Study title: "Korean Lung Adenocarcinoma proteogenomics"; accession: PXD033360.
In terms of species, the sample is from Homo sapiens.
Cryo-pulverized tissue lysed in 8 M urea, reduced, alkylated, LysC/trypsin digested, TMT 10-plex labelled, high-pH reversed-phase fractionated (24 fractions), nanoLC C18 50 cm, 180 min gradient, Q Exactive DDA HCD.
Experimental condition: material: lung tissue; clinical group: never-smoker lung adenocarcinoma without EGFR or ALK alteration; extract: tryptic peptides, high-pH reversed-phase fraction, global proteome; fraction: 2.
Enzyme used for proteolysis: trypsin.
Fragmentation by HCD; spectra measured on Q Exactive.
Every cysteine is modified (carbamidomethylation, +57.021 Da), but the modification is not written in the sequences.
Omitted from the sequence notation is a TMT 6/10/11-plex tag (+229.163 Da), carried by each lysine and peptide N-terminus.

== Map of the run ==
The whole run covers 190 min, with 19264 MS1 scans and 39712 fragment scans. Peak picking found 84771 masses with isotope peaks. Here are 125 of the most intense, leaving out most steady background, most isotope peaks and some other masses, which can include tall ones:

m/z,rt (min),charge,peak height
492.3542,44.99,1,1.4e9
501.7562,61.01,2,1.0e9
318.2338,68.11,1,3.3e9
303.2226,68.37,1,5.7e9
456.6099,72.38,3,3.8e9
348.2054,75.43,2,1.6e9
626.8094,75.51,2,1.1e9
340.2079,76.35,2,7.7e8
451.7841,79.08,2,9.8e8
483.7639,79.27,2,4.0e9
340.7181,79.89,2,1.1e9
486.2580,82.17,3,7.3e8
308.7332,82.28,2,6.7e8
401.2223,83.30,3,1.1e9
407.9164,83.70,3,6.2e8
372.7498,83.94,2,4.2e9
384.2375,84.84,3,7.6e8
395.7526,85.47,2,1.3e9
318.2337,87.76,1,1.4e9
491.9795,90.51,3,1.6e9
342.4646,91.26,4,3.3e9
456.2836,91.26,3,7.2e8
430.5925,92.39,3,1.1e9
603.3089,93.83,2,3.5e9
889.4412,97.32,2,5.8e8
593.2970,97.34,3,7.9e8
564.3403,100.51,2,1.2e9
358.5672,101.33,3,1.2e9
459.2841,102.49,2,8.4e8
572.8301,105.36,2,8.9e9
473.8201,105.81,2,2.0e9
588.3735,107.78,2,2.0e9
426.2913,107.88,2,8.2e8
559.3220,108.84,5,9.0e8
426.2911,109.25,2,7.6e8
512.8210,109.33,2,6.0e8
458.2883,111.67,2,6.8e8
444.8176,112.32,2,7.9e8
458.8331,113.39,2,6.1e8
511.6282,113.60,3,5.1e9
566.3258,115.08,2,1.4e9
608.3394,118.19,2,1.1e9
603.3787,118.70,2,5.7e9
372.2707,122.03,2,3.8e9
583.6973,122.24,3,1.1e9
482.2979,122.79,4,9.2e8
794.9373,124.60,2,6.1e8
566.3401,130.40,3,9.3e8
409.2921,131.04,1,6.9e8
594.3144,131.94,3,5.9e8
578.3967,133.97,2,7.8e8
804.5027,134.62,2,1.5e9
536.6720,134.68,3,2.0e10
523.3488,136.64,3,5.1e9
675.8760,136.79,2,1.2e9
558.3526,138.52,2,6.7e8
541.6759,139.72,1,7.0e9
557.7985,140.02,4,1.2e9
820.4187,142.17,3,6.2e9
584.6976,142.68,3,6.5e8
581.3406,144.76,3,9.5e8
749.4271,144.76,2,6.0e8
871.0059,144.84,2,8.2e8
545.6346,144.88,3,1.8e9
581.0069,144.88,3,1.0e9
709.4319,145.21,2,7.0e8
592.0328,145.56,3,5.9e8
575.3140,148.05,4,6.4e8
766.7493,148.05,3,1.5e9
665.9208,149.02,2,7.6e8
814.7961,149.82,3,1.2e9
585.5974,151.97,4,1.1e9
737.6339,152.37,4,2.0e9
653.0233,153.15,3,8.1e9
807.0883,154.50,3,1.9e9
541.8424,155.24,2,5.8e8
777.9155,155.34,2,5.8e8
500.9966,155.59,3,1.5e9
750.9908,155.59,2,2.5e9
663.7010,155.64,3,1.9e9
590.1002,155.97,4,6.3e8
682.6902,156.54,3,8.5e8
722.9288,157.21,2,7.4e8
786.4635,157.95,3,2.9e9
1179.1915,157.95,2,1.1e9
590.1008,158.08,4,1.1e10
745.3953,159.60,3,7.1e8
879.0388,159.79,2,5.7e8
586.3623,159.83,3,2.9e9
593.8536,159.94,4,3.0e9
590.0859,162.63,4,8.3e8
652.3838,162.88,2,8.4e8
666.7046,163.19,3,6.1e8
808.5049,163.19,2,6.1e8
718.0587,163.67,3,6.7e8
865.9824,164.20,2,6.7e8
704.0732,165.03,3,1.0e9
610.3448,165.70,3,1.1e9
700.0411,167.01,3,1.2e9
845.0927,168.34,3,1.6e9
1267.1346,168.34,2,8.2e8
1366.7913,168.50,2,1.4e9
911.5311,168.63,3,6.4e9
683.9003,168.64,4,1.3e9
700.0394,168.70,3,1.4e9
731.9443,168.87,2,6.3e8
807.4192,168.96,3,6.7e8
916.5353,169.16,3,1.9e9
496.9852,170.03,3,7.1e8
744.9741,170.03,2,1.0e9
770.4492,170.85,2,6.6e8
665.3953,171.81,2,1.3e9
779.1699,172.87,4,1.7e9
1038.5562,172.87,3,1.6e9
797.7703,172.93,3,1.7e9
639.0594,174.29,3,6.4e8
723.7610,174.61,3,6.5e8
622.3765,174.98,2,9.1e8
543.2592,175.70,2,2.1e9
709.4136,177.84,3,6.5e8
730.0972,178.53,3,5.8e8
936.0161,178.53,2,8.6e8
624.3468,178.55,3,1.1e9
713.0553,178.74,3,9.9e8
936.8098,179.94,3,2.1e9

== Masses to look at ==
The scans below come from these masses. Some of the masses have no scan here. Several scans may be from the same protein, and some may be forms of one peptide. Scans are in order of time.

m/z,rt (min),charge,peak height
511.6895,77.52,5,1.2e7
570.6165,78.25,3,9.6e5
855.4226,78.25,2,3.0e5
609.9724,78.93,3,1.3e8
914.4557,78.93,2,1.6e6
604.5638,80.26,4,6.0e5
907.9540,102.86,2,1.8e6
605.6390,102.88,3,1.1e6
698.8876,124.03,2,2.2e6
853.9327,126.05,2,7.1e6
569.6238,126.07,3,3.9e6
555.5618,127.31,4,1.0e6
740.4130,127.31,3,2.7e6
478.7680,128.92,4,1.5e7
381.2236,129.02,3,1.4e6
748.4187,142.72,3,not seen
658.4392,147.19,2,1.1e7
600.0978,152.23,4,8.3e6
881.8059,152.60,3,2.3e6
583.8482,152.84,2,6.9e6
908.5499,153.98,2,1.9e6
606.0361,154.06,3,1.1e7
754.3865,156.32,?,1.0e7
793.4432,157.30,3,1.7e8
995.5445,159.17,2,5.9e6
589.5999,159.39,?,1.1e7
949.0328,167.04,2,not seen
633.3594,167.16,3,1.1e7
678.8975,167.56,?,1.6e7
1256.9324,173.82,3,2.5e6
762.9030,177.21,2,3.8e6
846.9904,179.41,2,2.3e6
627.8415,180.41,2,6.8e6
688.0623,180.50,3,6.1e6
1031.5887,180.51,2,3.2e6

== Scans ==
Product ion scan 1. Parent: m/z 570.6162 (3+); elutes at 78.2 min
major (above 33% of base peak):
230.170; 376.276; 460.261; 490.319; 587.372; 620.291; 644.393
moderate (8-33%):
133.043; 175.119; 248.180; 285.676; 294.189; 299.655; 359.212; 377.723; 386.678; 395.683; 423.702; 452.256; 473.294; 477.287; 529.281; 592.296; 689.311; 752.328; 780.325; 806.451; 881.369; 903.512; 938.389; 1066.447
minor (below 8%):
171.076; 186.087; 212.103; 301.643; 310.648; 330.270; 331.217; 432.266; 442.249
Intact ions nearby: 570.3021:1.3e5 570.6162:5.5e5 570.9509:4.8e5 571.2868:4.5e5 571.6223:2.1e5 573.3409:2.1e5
Best match: ETCCTGQGPNK (99%)
Annotated peaks:
* 230.170 = intact tag
* 490.319 = y2
* 587.372 = y3
* 376.276 = y1
* 644.393 = y4
* 620.291 = b3
* 460.261 = b2
* 752.328 = a4
* 359.212 = b1
* 294.189 = y3^2
* 780.325 = b4
* 592.296 = a3
* 938.389 = b6
* 133.043 = imm. C(cam)
* 285.676 = y3-17^2
* 1066.447 = b7
* 881.369 = b5
* 473.294 = y2-17
* 331.217 = a1
* 186.087 = int. GQ
* 432.266 = a2
* 212.103 = int. PN
* 442.249 = b2-18

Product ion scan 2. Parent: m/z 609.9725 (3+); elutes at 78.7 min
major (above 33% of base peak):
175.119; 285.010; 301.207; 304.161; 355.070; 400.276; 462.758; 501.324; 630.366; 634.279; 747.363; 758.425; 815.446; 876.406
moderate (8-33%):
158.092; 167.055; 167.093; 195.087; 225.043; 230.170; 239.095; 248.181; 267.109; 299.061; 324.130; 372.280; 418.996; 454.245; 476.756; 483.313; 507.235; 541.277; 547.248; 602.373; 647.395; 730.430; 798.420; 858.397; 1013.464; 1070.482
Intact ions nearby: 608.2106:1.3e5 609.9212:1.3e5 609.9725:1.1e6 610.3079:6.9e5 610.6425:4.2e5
Best match: AVTEQGHELSNEER (99%)
Annotated peaks:
* 815.446 = b6
* 876.406 = y7
* 747.363 = y6
* 630.366 = b4
* 634.279 = y5
* 304.161 = y2
* 758.425 = b5
* 175.119 = y1
* 400.276 = b2
* 501.324 = b3
* 301.207 = b1
* 230.170 = intact tag
* 541.277 = b8^2
* 476.756 = b7^2
* 167.093 = int. GH-28
* 1070.482 = y9
* 602.373 = a4
* 858.397 = y7-18
* 1013.464 = y8
* 483.313 = b3-18
* 267.109 = int. HE
* 195.087 = int. GH
* 730.430 = a5
* 507.235 = y8^2
* 324.130 = int. GHE
* 547.248 = y4
* 158.092 = y1-17
* 372.280 = a2
* 798.420 = b6-17

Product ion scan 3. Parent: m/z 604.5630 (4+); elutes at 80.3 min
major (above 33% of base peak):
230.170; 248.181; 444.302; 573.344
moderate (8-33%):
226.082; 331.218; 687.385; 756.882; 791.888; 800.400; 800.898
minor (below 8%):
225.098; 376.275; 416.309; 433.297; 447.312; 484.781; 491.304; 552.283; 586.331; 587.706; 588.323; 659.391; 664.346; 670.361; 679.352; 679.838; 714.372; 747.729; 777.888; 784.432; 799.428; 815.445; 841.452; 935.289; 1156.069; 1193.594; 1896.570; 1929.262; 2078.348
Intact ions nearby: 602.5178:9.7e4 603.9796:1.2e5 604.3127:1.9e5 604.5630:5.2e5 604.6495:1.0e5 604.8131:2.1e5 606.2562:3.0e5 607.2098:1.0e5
Best match: unknown

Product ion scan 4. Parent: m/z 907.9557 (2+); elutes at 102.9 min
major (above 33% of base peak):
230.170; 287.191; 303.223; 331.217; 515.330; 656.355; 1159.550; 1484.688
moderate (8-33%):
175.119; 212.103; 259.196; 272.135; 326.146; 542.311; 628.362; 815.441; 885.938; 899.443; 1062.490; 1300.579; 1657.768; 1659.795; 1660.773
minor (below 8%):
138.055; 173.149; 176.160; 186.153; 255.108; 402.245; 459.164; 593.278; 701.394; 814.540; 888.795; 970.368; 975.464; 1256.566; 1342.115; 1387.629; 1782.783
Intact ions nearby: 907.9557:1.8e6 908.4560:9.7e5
Best match: TPNNPSCNADLINR (99%)
Annotated peaks:
* 331.217 = b1
* 515.330 = y4
* 1484.688 = y13
* 230.170 = intact tag
* 1159.550 = y10
* 303.223 = a1
* 656.355 = b4
* 175.119 = y1
* 272.135 = y2-17
* 1300.579 = b10
* 326.146 = int. PNN
* 212.103 = int. PN
* 628.362 = a4
* 1062.490 = y9
* 542.311 = b3
* 899.443 = prec-17^2
* 815.441 = y7
* 1387.629 = y12
* 459.164 = int. NPSC
* 1256.566 = y11-17
* 701.394 = y6
* 402.245 = y3
* 975.464 = y8

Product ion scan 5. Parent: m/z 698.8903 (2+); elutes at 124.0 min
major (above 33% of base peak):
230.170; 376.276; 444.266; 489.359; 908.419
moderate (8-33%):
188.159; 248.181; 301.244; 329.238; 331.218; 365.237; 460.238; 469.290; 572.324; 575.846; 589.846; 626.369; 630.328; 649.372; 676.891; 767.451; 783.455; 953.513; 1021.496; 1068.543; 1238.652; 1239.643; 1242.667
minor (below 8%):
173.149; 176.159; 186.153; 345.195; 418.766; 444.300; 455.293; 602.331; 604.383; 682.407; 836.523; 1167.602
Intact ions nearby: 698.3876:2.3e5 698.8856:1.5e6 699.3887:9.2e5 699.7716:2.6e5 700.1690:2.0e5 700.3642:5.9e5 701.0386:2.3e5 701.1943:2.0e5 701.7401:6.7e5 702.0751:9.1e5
Best match: VDGEYDLK (99%)
Annotated peaks:
* 230.170 = intact tag
* 489.359 = y2
* 908.419 = b6
* 444.266 = b2
* 376.276 = y1
* 953.513 = y6
* 301.244 = a1
* 329.238 = b1
* 630.328 = b4
* 1068.543 = y7
* 767.451 = y4
* 1021.496 = b7
* 602.331 = a4
* 604.383 = y3

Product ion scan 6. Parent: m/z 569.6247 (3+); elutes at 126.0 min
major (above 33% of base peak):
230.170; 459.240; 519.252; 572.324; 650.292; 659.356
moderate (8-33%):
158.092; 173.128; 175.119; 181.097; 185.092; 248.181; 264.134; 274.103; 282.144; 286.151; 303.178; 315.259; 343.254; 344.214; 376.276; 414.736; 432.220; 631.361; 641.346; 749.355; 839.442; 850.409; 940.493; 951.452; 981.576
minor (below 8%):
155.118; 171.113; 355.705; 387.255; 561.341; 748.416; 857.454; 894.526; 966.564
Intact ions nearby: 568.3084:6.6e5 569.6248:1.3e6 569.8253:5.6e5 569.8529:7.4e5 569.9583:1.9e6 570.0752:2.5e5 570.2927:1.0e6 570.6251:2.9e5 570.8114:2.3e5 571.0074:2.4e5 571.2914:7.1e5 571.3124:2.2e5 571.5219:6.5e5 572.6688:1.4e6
Best match: NDLSPTTVMSEGAR (99%)
Annotated peaks:
* 459.240 = b2
* 659.356 = b4
* 572.324 = b3
* 650.292 = y6
* 230.170 = intact tag
* 519.252 = y5
* 303.178 = y3
* 641.346 = b4-18
* 175.119 = y1
* 631.361 = a4
* 749.355 = y7
* 940.493 = b7-18
* 850.409 = y8
* 158.092 = y1-17
* 344.214 = b1
* 839.442 = b6-18
* 432.220 = y4
* 274.103 = int. SEG
* 951.452 = y9
* 286.151 = y3-17
* 185.092 = int. SP
* 857.454 = b6

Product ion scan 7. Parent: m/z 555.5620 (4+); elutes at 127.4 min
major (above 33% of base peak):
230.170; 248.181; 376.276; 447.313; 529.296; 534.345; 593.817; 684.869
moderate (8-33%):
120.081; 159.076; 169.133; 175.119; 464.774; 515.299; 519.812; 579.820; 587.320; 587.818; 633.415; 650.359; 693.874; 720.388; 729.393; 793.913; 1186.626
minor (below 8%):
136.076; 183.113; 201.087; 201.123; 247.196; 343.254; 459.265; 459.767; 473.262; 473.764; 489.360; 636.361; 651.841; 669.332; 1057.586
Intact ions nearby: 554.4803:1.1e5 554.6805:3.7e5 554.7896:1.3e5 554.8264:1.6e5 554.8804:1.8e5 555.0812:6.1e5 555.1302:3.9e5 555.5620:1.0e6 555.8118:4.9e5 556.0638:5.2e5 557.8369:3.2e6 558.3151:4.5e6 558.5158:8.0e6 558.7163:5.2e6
Best match: RLAETQEEISAEVSAK (99%)
Annotated peaks:
* 593.817 = b8^2
* 376.276 = y1
* 534.345 = y3
* 684.869 = b10-18^2
* 447.313 = y2
* 529.296 = b7^2
* 230.170 = intact tag
* 650.359 = b9^2
* 693.874 = b10^2
* 1186.626 = b8
* 720.388 = b11-18^2
* 633.415 = y4
* 464.774 = b6^2
* 729.393 = b11^2
* 793.913 = b12^2
* 159.076 = int. SA
* 183.113 = int. IS-18
* 1057.586 = b7
* 201.123 = int. IS
* 201.087 = int. AE

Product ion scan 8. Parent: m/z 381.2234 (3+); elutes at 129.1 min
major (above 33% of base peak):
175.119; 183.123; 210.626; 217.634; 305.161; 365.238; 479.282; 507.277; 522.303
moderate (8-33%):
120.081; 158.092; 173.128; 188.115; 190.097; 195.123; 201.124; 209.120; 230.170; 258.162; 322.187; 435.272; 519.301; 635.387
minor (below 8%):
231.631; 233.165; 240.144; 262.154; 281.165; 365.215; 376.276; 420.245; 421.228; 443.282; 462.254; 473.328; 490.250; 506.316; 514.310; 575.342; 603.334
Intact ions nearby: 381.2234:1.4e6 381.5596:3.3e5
Best match: NYLSIFR (98%)
Annotated peaks:
* 507.277 = b2
* 522.303 = y4
* 479.282 = a2
* 175.119 = y1
* 305.161 = y2-17
* 120.081 = imm. F
* 322.187 = y2
* 435.272 = y3
* 173.128 = int. LS-28
* 635.387 = y5
* 230.170 = intact tag
* 158.092 = y1-17
* 201.124 = int. LS
* 603.334 = b3-17
* 490.250 = b2-17

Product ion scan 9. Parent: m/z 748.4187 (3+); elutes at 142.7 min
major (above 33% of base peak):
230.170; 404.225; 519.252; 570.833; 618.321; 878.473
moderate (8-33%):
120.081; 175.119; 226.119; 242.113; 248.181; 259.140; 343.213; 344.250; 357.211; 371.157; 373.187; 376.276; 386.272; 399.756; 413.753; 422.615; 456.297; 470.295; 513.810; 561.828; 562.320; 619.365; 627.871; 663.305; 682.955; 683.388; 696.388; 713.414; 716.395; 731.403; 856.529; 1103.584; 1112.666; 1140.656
Best match: RPTELLSNPQFIVDGATR (99%)
Annotated peaks:
* 404.225 = y4
* 519.252 = y5
* 230.170 = intact tag
* 878.473 = y8
* 570.833 = b8^2
* 618.321 = y6
* 1140.656 = b8
* 226.119 = int. PQ
* 470.295 = b6^2
* 175.119 = y1
* 731.403 = y7
* 683.388 = b10^2
* 1103.584 = y10
* 1112.666 = a8
* 413.753 = b5^2
* 120.081 = imm. F
* 357.211 = b4^2
* 513.810 = b7^2
* 562.320 = b8-17^2
* 561.828 = b8-18^2
* 696.388 = b4-17
* 713.414 = b4
* 386.272 = b1
* 259.140 = y2-17
* 373.187 = int. PQF

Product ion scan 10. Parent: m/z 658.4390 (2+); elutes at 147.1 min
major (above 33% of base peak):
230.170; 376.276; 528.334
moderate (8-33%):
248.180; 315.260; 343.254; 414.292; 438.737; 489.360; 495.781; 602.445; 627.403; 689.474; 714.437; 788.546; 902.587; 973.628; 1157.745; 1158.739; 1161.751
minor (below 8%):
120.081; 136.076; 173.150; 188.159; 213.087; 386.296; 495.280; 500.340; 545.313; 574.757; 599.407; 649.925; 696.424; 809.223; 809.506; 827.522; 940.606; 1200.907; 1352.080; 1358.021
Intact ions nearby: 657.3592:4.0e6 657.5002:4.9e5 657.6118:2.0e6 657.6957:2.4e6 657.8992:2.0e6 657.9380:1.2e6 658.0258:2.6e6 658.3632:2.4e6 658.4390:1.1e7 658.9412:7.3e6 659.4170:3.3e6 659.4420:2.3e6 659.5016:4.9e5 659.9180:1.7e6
Best match: IANVSILK (99%)
Annotated peaks:
* 230.170 = intact tag
* 376.276 = y1
* 528.334 = b3
* 343.254 = b1
* 315.260 = a1
* 689.474 = y4
* 489.360 = y2
* 714.437 = b5
* 973.628 = y7
* 414.292 = b2
* 627.403 = b4
* 788.546 = y5
* 902.587 = y6
* 602.445 = y3
* 940.606 = b7
* 599.407 = a4
* 696.424 = b5-18
* 827.522 = b6
* 500.340 = a3
* 809.506 = b6-18
* 649.925 = prec-17^2
* 386.296 = a2

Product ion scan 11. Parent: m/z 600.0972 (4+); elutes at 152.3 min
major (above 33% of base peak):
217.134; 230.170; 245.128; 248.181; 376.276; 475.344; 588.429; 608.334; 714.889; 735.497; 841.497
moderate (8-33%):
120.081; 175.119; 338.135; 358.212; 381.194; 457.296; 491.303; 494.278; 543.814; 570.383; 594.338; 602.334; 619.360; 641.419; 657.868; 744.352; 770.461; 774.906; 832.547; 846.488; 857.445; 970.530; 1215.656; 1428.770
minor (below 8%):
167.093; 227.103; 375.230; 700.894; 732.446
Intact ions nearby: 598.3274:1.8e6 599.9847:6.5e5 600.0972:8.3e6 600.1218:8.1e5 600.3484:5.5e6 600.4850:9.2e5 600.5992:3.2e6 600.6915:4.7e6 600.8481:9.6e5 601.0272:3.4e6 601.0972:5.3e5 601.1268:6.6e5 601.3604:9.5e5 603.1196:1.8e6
Best match: MERDILVEVNHPFIVK (99%)
Annotated peaks:
* 376.276 = y1
* 714.889 = b10^2
* 475.344 = y2
* 608.334 = b8^2
* 230.170 = intact tag
* 588.429 = y3
* 217.134 = int. PF-28
* 735.497 = y4
* 245.128 = int. PF
* 120.081 = imm. F
* 657.868 = b9^2
* 1428.770 = b10
* 832.547 = y5
* 543.814 = b7^2
* 1215.656 = b8
* 381.194 = b4^2
* 857.445 = b5-17
* 358.212 = int. PFI
* 774.906 = b11-17^2
* 744.352 = b4-17
* 494.278 = b6^2
* 970.530 = b6-17
Likely interfering peptide: VQIAEAINLQDK (3+), giving b2 457.296, y2 491.303, b3 570.383, y3 619.360, b4 641.419, y4 732.446, b5 770.461, b6 841.497, y5 846.488

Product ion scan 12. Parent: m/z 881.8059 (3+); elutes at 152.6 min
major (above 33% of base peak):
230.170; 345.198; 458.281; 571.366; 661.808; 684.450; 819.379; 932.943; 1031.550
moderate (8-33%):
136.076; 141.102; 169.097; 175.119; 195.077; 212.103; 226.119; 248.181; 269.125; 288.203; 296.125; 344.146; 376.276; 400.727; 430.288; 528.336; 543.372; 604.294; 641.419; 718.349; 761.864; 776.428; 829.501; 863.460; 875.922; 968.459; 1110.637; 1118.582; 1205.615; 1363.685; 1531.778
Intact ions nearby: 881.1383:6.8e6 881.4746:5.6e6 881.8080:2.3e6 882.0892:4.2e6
Best match: DLILPNGGTPAGTSSPASSSSLLNR with an M+2 precursor (98%)
Annotated peaks:
* 684.450 = b4
* 571.366 = b3
* 1031.550 = y10
* 458.281 = b2
* 230.170 = intact tag
* 345.198 = b1
* 212.103 = int. PN
* 169.097 = int. PA
* 175.119 = y1
* 141.102 = int. PA-28
* 863.460 = y8
* 1531.778 = y16
* 1205.615 = y12
* 226.119 = int. PAG
* 1118.582 = y11
* 543.372 = a3
* 776.428 = y7
* 269.125 = int. PNG
* 1363.685 = y14
* 1110.637 = b9
* 430.288 = a2

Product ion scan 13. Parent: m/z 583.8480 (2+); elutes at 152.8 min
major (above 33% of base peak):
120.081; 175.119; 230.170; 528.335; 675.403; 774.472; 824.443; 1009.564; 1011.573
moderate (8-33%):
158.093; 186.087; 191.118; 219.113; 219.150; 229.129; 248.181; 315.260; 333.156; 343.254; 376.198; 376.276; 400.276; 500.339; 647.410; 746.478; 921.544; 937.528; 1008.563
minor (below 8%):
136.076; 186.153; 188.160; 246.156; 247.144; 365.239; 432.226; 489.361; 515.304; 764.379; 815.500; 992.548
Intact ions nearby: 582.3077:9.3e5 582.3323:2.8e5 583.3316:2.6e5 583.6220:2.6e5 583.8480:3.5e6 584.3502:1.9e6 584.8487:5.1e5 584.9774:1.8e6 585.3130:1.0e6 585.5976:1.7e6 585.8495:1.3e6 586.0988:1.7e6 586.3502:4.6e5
Best match: IGQFVFAR (99%)
Annotated peaks:
* 230.170 = intact tag
* 675.403 = b4
* 175.119 = y1
* 528.335 = b3
* 120.081 = imm. F
* 824.443 = y7
* 774.472 = b5
* 315.260 = a1
* 647.410 = a4
* 333.156 = int. GQF
* 343.254 = b1
* 746.478 = a5
* 158.093 = y1-17
* 376.198 = y3-17
* 921.544 = b6
* 400.276 = b2
* 186.087 = int. GQ
* 229.129 = y2-17
* 500.339 = a3
* 219.113 = int. FA
* 219.150 = int. FV-28
* 191.118 = int. FA-28
* 246.156 = y2
* 247.144 = int. FV
* 432.226 = int. GQFV

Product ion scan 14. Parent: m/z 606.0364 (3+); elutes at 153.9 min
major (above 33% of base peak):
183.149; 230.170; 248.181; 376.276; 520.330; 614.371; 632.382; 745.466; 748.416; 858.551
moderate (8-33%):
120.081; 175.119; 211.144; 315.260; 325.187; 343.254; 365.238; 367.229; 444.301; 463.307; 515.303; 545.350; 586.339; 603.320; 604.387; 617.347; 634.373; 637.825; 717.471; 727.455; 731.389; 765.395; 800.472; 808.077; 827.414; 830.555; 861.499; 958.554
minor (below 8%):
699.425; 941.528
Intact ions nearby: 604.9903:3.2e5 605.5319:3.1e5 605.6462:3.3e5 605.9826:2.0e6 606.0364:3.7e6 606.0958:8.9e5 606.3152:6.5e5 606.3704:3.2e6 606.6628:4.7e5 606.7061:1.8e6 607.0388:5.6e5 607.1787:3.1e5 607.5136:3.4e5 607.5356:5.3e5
Best match: ITTSLLPINNGSK (99%)
Annotated peaks:
* 632.382 = b4
* 745.466 = b5
* 230.170 = intact tag
* 183.149 = int. LP-28
* 858.551 = b6
* 748.416 = y5
* 376.276 = y1
* 520.330 = y3
* 614.371 = b4-18
* 727.455 = b5-18
* 634.373 = y4
* 731.389 = y5-17
* 717.471 = a5
* 343.254 = b1
* 545.350 = b3
* 463.307 = y2
* 211.144 = int. LP
* 325.187 = int. PIN
* 315.260 = a1
* 958.554 = y7
* 444.301 = b2
* 604.387 = a4
* 830.555 = a6
* 617.347 = y4-17
* 861.499 = y6
* 941.528 = y7-17

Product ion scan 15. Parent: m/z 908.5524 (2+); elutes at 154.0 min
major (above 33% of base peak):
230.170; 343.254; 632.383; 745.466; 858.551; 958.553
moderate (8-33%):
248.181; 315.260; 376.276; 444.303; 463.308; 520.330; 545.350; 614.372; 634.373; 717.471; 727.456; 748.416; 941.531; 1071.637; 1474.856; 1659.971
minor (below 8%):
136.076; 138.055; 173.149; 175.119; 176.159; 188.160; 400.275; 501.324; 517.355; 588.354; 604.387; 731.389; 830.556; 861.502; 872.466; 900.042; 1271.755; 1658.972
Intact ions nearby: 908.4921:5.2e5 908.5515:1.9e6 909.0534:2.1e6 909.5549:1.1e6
The same neutral mass as scan 14, in a different charge state and at about the same time. Recurring here: scan 14's b6, y1, y2, y3, y4, y5, y6 and y7.
Best match: ITTSLLPINNGSK (99%)
Annotated peaks:
* 230.170 = intact tag
* 958.553 = y7
* 745.466 = b5
* 632.383 = b4
* 858.551 = b6
* 343.254 = b1
* 315.260 = a1
* 748.416 = y5
* 376.276 = y1
* 614.372 = b4-18
* 444.303 = b2
* 634.373 = y4
* 520.330 = y3
* 545.350 = b3
* 717.471 = a5
* 727.456 = b5-18
* 941.531 = y7-17
* 1071.637 = y8
* 463.308 = y2
* 604.387 = a4
* 731.389 = y5-17
* 830.556 = a6
* 900.042 = prec-17^2
* 861.502 = y6
* 1271.755 = y10
* 517.355 = a3

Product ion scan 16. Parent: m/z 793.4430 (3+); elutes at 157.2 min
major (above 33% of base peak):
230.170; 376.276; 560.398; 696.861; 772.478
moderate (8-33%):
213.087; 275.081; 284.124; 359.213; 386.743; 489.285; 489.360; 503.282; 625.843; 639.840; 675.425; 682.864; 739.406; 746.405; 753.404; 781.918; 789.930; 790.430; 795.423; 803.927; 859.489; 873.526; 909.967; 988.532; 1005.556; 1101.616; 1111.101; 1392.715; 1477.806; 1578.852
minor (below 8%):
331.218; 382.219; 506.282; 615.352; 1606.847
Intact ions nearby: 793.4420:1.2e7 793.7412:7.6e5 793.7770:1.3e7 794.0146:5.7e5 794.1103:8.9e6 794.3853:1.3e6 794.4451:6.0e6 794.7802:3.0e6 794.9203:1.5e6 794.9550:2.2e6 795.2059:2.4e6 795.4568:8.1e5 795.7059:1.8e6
Best match: EFTRLEICNLTPDALK (99%)
Annotated peaks:
* 772.478 = y5
* 560.398 = y3
* 376.276 = y1
* 696.861 = b9^2
* 230.170 = intact tag
* 988.532 = b6-17
* 675.425 = y4
* 489.360 = y2
* 284.124 = int. PDA
* 753.404 = b10^2
* 213.087 = int. PD
* 803.927 = b11^2
* 503.282 = b6^2
* 746.405 = b4-17
* 873.526 = y6
* 639.840 = b8^2
* 909.967 = b13^2
* 359.213 = b1
* 859.489 = b5-17
* 1392.715 = b9
* 1578.852 = a11
* 1101.616 = b7-17
* 1005.556 = b6
* 386.743 = y5^2
* 275.081 = int. CN
* 382.219 = b4^2
* 331.218 = a1
* 1606.847 = b11
* 506.282 = b2

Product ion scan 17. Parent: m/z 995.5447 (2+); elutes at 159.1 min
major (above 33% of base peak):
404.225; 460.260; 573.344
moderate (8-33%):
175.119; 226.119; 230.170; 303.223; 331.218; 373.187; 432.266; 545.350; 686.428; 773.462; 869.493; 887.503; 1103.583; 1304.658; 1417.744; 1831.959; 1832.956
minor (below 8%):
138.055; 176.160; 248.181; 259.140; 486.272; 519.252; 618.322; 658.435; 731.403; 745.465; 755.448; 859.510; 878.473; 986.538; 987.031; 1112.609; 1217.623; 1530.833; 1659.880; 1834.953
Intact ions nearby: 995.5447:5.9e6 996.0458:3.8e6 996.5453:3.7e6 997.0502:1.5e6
Against scan 9, the neutral mass is about 253.16 Da lighter. Recurring here: scan 9's y1, y4, y5, y6, y7, y8 and y10. Shifted by that mass: that scan's b4 to 460.260 (b2 here), b8 to 887.503 (b6 here).
Best match: TELLSNPQFIVDGATR (99%)
Annotated peaks:
* 404.225 = y4
* 460.260 = b2
* 573.344 = b3
* 230.170 = intact tag
* 1103.583 = y10
* 686.428 = b4
* 887.503 = b6
* 1304.658 = y12
* 773.462 = b5
* 175.119 = y1
* 226.119 = int. PQ
* 331.218 = b1
* 1417.744 = y13
* 545.350 = a3
* 432.266 = a2
* 373.187 = int. PQF
* 303.223 = a1
* 869.493 = b6-18
* 1217.623 = y11
* 1112.609 = b8
* 1530.833 = y14
* 987.031 = prec-17^2
* 259.140 = y2-17
* 755.448 = b5-18
* 658.435 = a4
* 859.510 = a6
* 1659.880 = y15
* 731.403 = y7
* 618.322 = y6
* 878.473 = y8
* 486.272 = int. PQFI
* 986.538 = prec-18^2
* 519.252 = y5
* 745.465 = a5

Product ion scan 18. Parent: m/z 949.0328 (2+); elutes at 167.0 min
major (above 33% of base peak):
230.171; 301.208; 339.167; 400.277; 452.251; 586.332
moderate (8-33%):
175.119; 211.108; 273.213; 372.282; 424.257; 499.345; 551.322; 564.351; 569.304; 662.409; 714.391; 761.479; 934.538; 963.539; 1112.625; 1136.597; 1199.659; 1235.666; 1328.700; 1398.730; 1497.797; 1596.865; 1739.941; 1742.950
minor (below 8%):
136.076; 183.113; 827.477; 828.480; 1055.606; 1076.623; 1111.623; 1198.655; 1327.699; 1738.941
Best match: AVVYVSDIQELYIR (99%)
Annotated peaks:
* 301.208 = b1
* 400.277 = b2
* 230.171 = intact tag
* 934.538 = y7
* 499.345 = b3
* 175.119 = y1
* 662.409 = b4
* 963.539 = b7
* 1398.730 = y11
* 273.213 = a1
* 1497.797 = y12
* 372.282 = a2
* 564.351 = y4
* 1136.597 = y9
* 1596.865 = y13
* 761.479 = b5
* 1235.666 = y10
* 136.076 = imm. Y
* 1076.623 = b8

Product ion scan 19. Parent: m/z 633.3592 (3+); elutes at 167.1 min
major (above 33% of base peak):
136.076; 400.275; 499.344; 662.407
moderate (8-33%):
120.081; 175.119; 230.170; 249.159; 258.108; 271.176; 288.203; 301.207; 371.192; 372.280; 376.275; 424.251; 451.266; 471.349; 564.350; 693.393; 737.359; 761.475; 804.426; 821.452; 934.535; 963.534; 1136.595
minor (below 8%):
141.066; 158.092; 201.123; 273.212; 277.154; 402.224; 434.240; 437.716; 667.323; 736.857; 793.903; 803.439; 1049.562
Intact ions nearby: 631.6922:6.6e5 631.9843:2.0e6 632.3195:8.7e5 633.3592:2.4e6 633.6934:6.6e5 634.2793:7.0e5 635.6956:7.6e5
Best match: AVVYVSDIQELYIR with an M+1 precursor (99%)
Annotated peaks:
* 499.344 = b3
* 662.407 = b4
* 400.275 = b2
* 136.076 = imm. Y
* 821.452 = y6
* 963.534 = b7
* 175.119 = y1
* 301.207 = b1
* 693.393 = y5
* 564.350 = y4
* 230.170 = intact tag
* 451.266 = y3
* 934.535 = y7
* 1136.595 = y9
* 761.475 = b5
* 372.280 = a2
* 804.426 = y6-17
* 258.108 = int. QE
* 249.159 = int. LY-28
* 288.203 = y2
* 371.192 = int. IQE
* 271.176 = y2-17
* 471.349 = a3
* 277.154 = int. LY
* 273.212 = a1
* 1049.562 = y8
* 434.240 = y3-17
* 158.092 = y1-17
* 402.224 = y6-18^2
* 803.439 = y6-18

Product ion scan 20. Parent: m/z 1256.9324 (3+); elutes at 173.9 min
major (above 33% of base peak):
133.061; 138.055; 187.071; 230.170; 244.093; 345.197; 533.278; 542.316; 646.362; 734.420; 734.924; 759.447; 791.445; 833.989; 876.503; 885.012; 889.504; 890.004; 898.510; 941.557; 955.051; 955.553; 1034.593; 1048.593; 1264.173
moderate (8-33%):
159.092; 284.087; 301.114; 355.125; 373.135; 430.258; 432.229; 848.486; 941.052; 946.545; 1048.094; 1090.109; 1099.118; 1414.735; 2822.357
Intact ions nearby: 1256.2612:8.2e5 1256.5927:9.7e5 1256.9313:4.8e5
Best match: DSTLIM[Oxidation]QLLRDNLTLWTSENQGDEGDAGEGEN with an M+2 precursor (50%)
Annotated peaks:
* 646.362 = b4
* 345.197 = b1
* 533.278 = b3
* 133.061 = y1
* 759.447 = b5
* 244.093 = y2-18
* 230.170 = intact tag
* 373.135 = int. EGDA
* 159.092 = imm. W
* 301.114 = y3-18
* 432.229 = b2

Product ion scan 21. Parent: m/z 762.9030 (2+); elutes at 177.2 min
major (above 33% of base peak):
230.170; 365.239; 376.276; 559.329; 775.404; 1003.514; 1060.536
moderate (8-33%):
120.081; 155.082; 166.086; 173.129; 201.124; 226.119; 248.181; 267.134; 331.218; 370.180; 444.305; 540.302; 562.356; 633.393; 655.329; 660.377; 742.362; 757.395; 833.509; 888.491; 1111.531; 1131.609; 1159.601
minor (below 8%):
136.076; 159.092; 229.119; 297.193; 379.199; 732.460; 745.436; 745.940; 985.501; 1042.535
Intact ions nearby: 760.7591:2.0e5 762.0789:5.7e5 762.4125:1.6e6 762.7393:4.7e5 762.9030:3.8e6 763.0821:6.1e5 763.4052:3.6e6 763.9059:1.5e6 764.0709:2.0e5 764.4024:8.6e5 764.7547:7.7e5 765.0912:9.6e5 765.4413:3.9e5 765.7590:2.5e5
Best match: TLDTDLDGVVTF (99%)
Annotated peaks:
* 775.404 = b5
* 1060.536 = b8
* 230.170 = intact tag
* 1003.514 = b7
* 559.329 = b3
* 201.124 = int. VT
* 267.134 = y2
* 166.086 = y1
* 120.081 = imm. F
* 173.129 = int. VT-28
* 1159.601 = b9
* 660.377 = b4
* 1131.609 = a9
* 444.305 = b2
* 331.218 = b1
* 888.491 = b6
* 757.395 = b5-18
* 1042.535 = b8-18
* 229.119 = int. LD
* 985.501 = b7-18

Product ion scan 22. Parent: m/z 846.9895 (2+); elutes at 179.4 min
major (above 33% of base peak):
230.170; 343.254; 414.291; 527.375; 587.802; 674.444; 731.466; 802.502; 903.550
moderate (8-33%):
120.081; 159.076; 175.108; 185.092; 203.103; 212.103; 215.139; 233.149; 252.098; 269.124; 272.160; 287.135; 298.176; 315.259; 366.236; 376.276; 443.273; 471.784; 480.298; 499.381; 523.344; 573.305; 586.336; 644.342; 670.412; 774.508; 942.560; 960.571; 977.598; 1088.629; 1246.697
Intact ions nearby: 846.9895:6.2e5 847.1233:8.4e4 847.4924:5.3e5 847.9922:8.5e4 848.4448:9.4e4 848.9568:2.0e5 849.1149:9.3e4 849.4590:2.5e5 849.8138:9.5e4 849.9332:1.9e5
Best match: IAIFGATGQTGLTTL (99%)
Annotated peaks:
* 802.502 = b6
* 527.375 = b3
* 731.466 = b5
* 414.291 = b2
* 674.444 = b4
* 230.170 = intact tag
* 903.550 = b7
* 343.254 = b1
* 960.571 = b8
* 1088.629 = b9
* 185.092 = int. TT-18
* 272.160 = int. TGL
* 774.508 = a6
* 203.103 = int. TT
* 233.149 = y2
* 287.135 = int. TGQ
* 942.560 = b8-18
* 315.259 = a1
* 269.124 = int. TGQ-18
* 159.076 = int. TG
* 175.108 = int. TT-28
* 1246.697 = b11
* 120.081 = imm. F
* 499.381 = a3
* 215.139 = y2-18

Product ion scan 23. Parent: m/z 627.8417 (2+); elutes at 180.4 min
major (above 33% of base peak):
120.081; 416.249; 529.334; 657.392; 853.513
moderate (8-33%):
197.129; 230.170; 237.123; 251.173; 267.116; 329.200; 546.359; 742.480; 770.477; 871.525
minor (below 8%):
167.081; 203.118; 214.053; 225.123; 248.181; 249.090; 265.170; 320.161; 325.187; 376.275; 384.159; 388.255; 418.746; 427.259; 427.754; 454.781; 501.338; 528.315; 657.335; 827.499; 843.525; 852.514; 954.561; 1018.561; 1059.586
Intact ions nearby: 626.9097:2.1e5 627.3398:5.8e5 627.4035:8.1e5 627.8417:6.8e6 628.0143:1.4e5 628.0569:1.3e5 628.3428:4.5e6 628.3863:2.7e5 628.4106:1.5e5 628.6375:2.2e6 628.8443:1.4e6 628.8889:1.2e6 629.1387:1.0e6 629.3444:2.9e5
Best match: WLQLTM[Oxidation]FA (99%)
Annotated peaks:
* 657.392 = b3
* 529.334 = b2
* 120.081 = imm. F
* 416.249 = b1
* 853.513 = b5-18
* 230.170 = intact tag
* 770.477 = b4
* 871.525 = b5
* 237.123 = y2
* 742.480 = a4
* 388.255 = a1
* 249.090 = int. TM[Oxidation]
* 501.338 = a2
* 320.161 = y3-64
* 384.159 = y3
* 1018.561 = b6
* 843.525 = a5
* 954.561 = b6-64

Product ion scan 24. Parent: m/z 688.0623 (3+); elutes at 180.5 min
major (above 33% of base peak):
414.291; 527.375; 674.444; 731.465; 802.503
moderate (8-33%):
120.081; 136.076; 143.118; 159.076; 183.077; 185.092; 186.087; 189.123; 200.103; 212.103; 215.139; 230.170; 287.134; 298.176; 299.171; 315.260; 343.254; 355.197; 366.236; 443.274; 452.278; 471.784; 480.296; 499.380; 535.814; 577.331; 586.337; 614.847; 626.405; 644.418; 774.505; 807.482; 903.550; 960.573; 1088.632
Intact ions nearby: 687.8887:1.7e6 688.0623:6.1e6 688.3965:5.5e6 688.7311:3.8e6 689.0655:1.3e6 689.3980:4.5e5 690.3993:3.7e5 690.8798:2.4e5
Relative to scan 22, this peptide measures about 369.20 Da heavier. The peaks in common include scan 22's b2, b3, b4, b5, b6, b7, b8 and b9.
Best match: IAIFGATGQTGLTTLAQAV (99%)
Annotated peaks:
* 527.375 = b3
* 731.465 = b5
* 802.503 = b6
* 414.291 = b2
* 674.444 = b4
* 903.550 = b7
* 120.081 = imm. F
* 343.254 = b1
* 189.123 = y2
* 200.103 = int. AQ
* 230.170 = intact tag
* 774.505 = a6
* 287.134 = int. TGQ
* 960.573 = b8
* 1088.632 = b9
* 299.171 = y3-18
* 215.139 = int. LT
* 499.380 = a3
* 186.087 = int. GQ
* 159.076 = int. TG
* 315.260 = a1

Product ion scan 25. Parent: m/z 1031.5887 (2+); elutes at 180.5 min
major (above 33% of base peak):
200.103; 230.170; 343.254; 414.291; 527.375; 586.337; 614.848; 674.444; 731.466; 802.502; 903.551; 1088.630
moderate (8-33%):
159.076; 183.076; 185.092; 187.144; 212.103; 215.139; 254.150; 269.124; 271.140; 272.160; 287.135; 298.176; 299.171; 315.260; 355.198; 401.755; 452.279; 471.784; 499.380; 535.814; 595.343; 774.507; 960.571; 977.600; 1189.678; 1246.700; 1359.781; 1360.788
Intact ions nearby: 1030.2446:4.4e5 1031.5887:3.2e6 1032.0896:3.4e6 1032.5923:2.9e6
The same neutral mass as scan 24, at another charge and at about the same time. Shared peaks include scan 24's b2, b3, b4, b5, b6, b7, b8 and b9.
Best match: IAIFGATGQTGLTTLAQAV (99%)
Annotated peaks:
* 802.502 = b6
* 527.375 = b3
* 414.291 = b2
* 731.466 = b5
* 903.551 = b7
* 1088.630 = b9
* 674.444 = b4
* 230.170 = intact tag
* 343.254 = b1
* 200.103 = int. AQ
* 960.571 = b8
* 1246.700 = b11
* 299.171 = y3-18
* 287.135 = int. TGQ
* 1189.678 = b10
* 315.260 = a1
* 1360.788 = b12 M+1
* 215.139 = int. LT
* 269.124 = int. TGQ-18
* 774.507 = a6
* 1359.781 = b12
* 187.144 = int. LT-28
* 499.380 = a3
* 271.140 = int. AQA
* 254.150 = int. TGL-18
* 272.160 = int. TGL
* 159.076 = int. TG

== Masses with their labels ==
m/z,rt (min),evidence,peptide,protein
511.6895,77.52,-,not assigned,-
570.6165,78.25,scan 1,ETCCTGQGPNK,TACC2
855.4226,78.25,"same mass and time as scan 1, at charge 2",ETCCTGQGPNK,TACC2
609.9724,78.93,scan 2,AVTEQGHELSNEER,YWHAB
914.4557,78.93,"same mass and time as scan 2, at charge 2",AVTEQGHELSNEER,YWHAB
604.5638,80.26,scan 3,not assigned,-
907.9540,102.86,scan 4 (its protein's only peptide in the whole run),TPNNPSCNADLINR,CACNA2D1 (rests on one peptide)
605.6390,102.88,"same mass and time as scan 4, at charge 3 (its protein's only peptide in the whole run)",TPNNPSCNADLINR,CACNA2D1 (rests on one peptide)
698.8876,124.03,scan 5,VDGEYDLK,VPS33B
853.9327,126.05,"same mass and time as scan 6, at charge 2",NDLSPTTVMSEGAR,BLVRB
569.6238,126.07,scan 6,NDLSPTTVMSEGAR,BLVRB
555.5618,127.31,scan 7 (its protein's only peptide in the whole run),RLAETQEEISAEVSAK,LUC7L (rests on one peptide)
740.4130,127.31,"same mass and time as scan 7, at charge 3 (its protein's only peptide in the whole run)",RLAETQEEISAEVSAK,LUC7L (rests on one peptide)
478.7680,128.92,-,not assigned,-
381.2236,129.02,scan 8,NYLSIFR,CAPN1
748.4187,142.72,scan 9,RPTELLSNPQFIVDGATR,CAPN1
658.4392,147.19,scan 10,IANVSILK,VPS33B
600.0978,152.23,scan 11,MERDILVEVNHPFIVK,RPS6KA3 (or a close relative)
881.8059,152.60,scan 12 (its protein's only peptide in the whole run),DLILPNGGTPAGTSSPASSSSLLNR with an M+2 precursor,SNX30 (rests on one peptide)
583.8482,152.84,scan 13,IGQFVFAR,AASDHPPT
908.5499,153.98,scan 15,ITTSLLPINNGSK,SNX1
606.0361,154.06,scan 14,ITTSLLPINNGSK,SNX1
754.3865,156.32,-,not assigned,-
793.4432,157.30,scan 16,EFTRLEICNLTPDALK,CAPN1
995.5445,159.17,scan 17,TELLSNPQFIVDGATR,CAPN1
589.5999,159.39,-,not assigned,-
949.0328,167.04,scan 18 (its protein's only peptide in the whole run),AVVYVSDIQELYIR,NUP210 (rests on one peptide)
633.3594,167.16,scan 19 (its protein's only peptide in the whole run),AVVYVSDIQELYIR with an M+1 precursor,NUP210 (rests on one peptide)
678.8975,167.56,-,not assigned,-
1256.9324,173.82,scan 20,DSTLIM[Oxidation]QLLRDNLTLWTSENQGDEGDAGEGEN with an M+2 precursor (uncertain),"YWHAB, if the peptide is right"
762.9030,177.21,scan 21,TLDTDLDGVVTF,CAPN1
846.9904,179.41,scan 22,IAIFGATGQTGLTTL,BLVRB
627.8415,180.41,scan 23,WLQLTM[Oxidation]FA,CAPN1
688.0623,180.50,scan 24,IAIFGATGQTGLTTLAQAV,BLVRB
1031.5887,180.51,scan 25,IAIFGATGQTGLTTLAQAV,BLVRB

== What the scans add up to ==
- Scans 5 and 10: 2 peptides of Vacuolar protein sorting-associated protein 33B (VPS33B, Q9H267). These scans cover residues 52-59 and 497-504 of its 617 residues.
- Scans 6, 22, 24 and 25: 3 peptides of Flavin reductase (NADPH) (BLVRB, P30043). These scans cover residues 6-24 and 79-92 of its 206 residues.
- Scans 8, 9, 16, 17, 21 and 23: 6 peptides of Calpain-1 catalytic subunit (CAPN1, P07384). These scans cover residues 87-104, 344-359, 619-625, 691-702 and 707-714 of its 714 residues.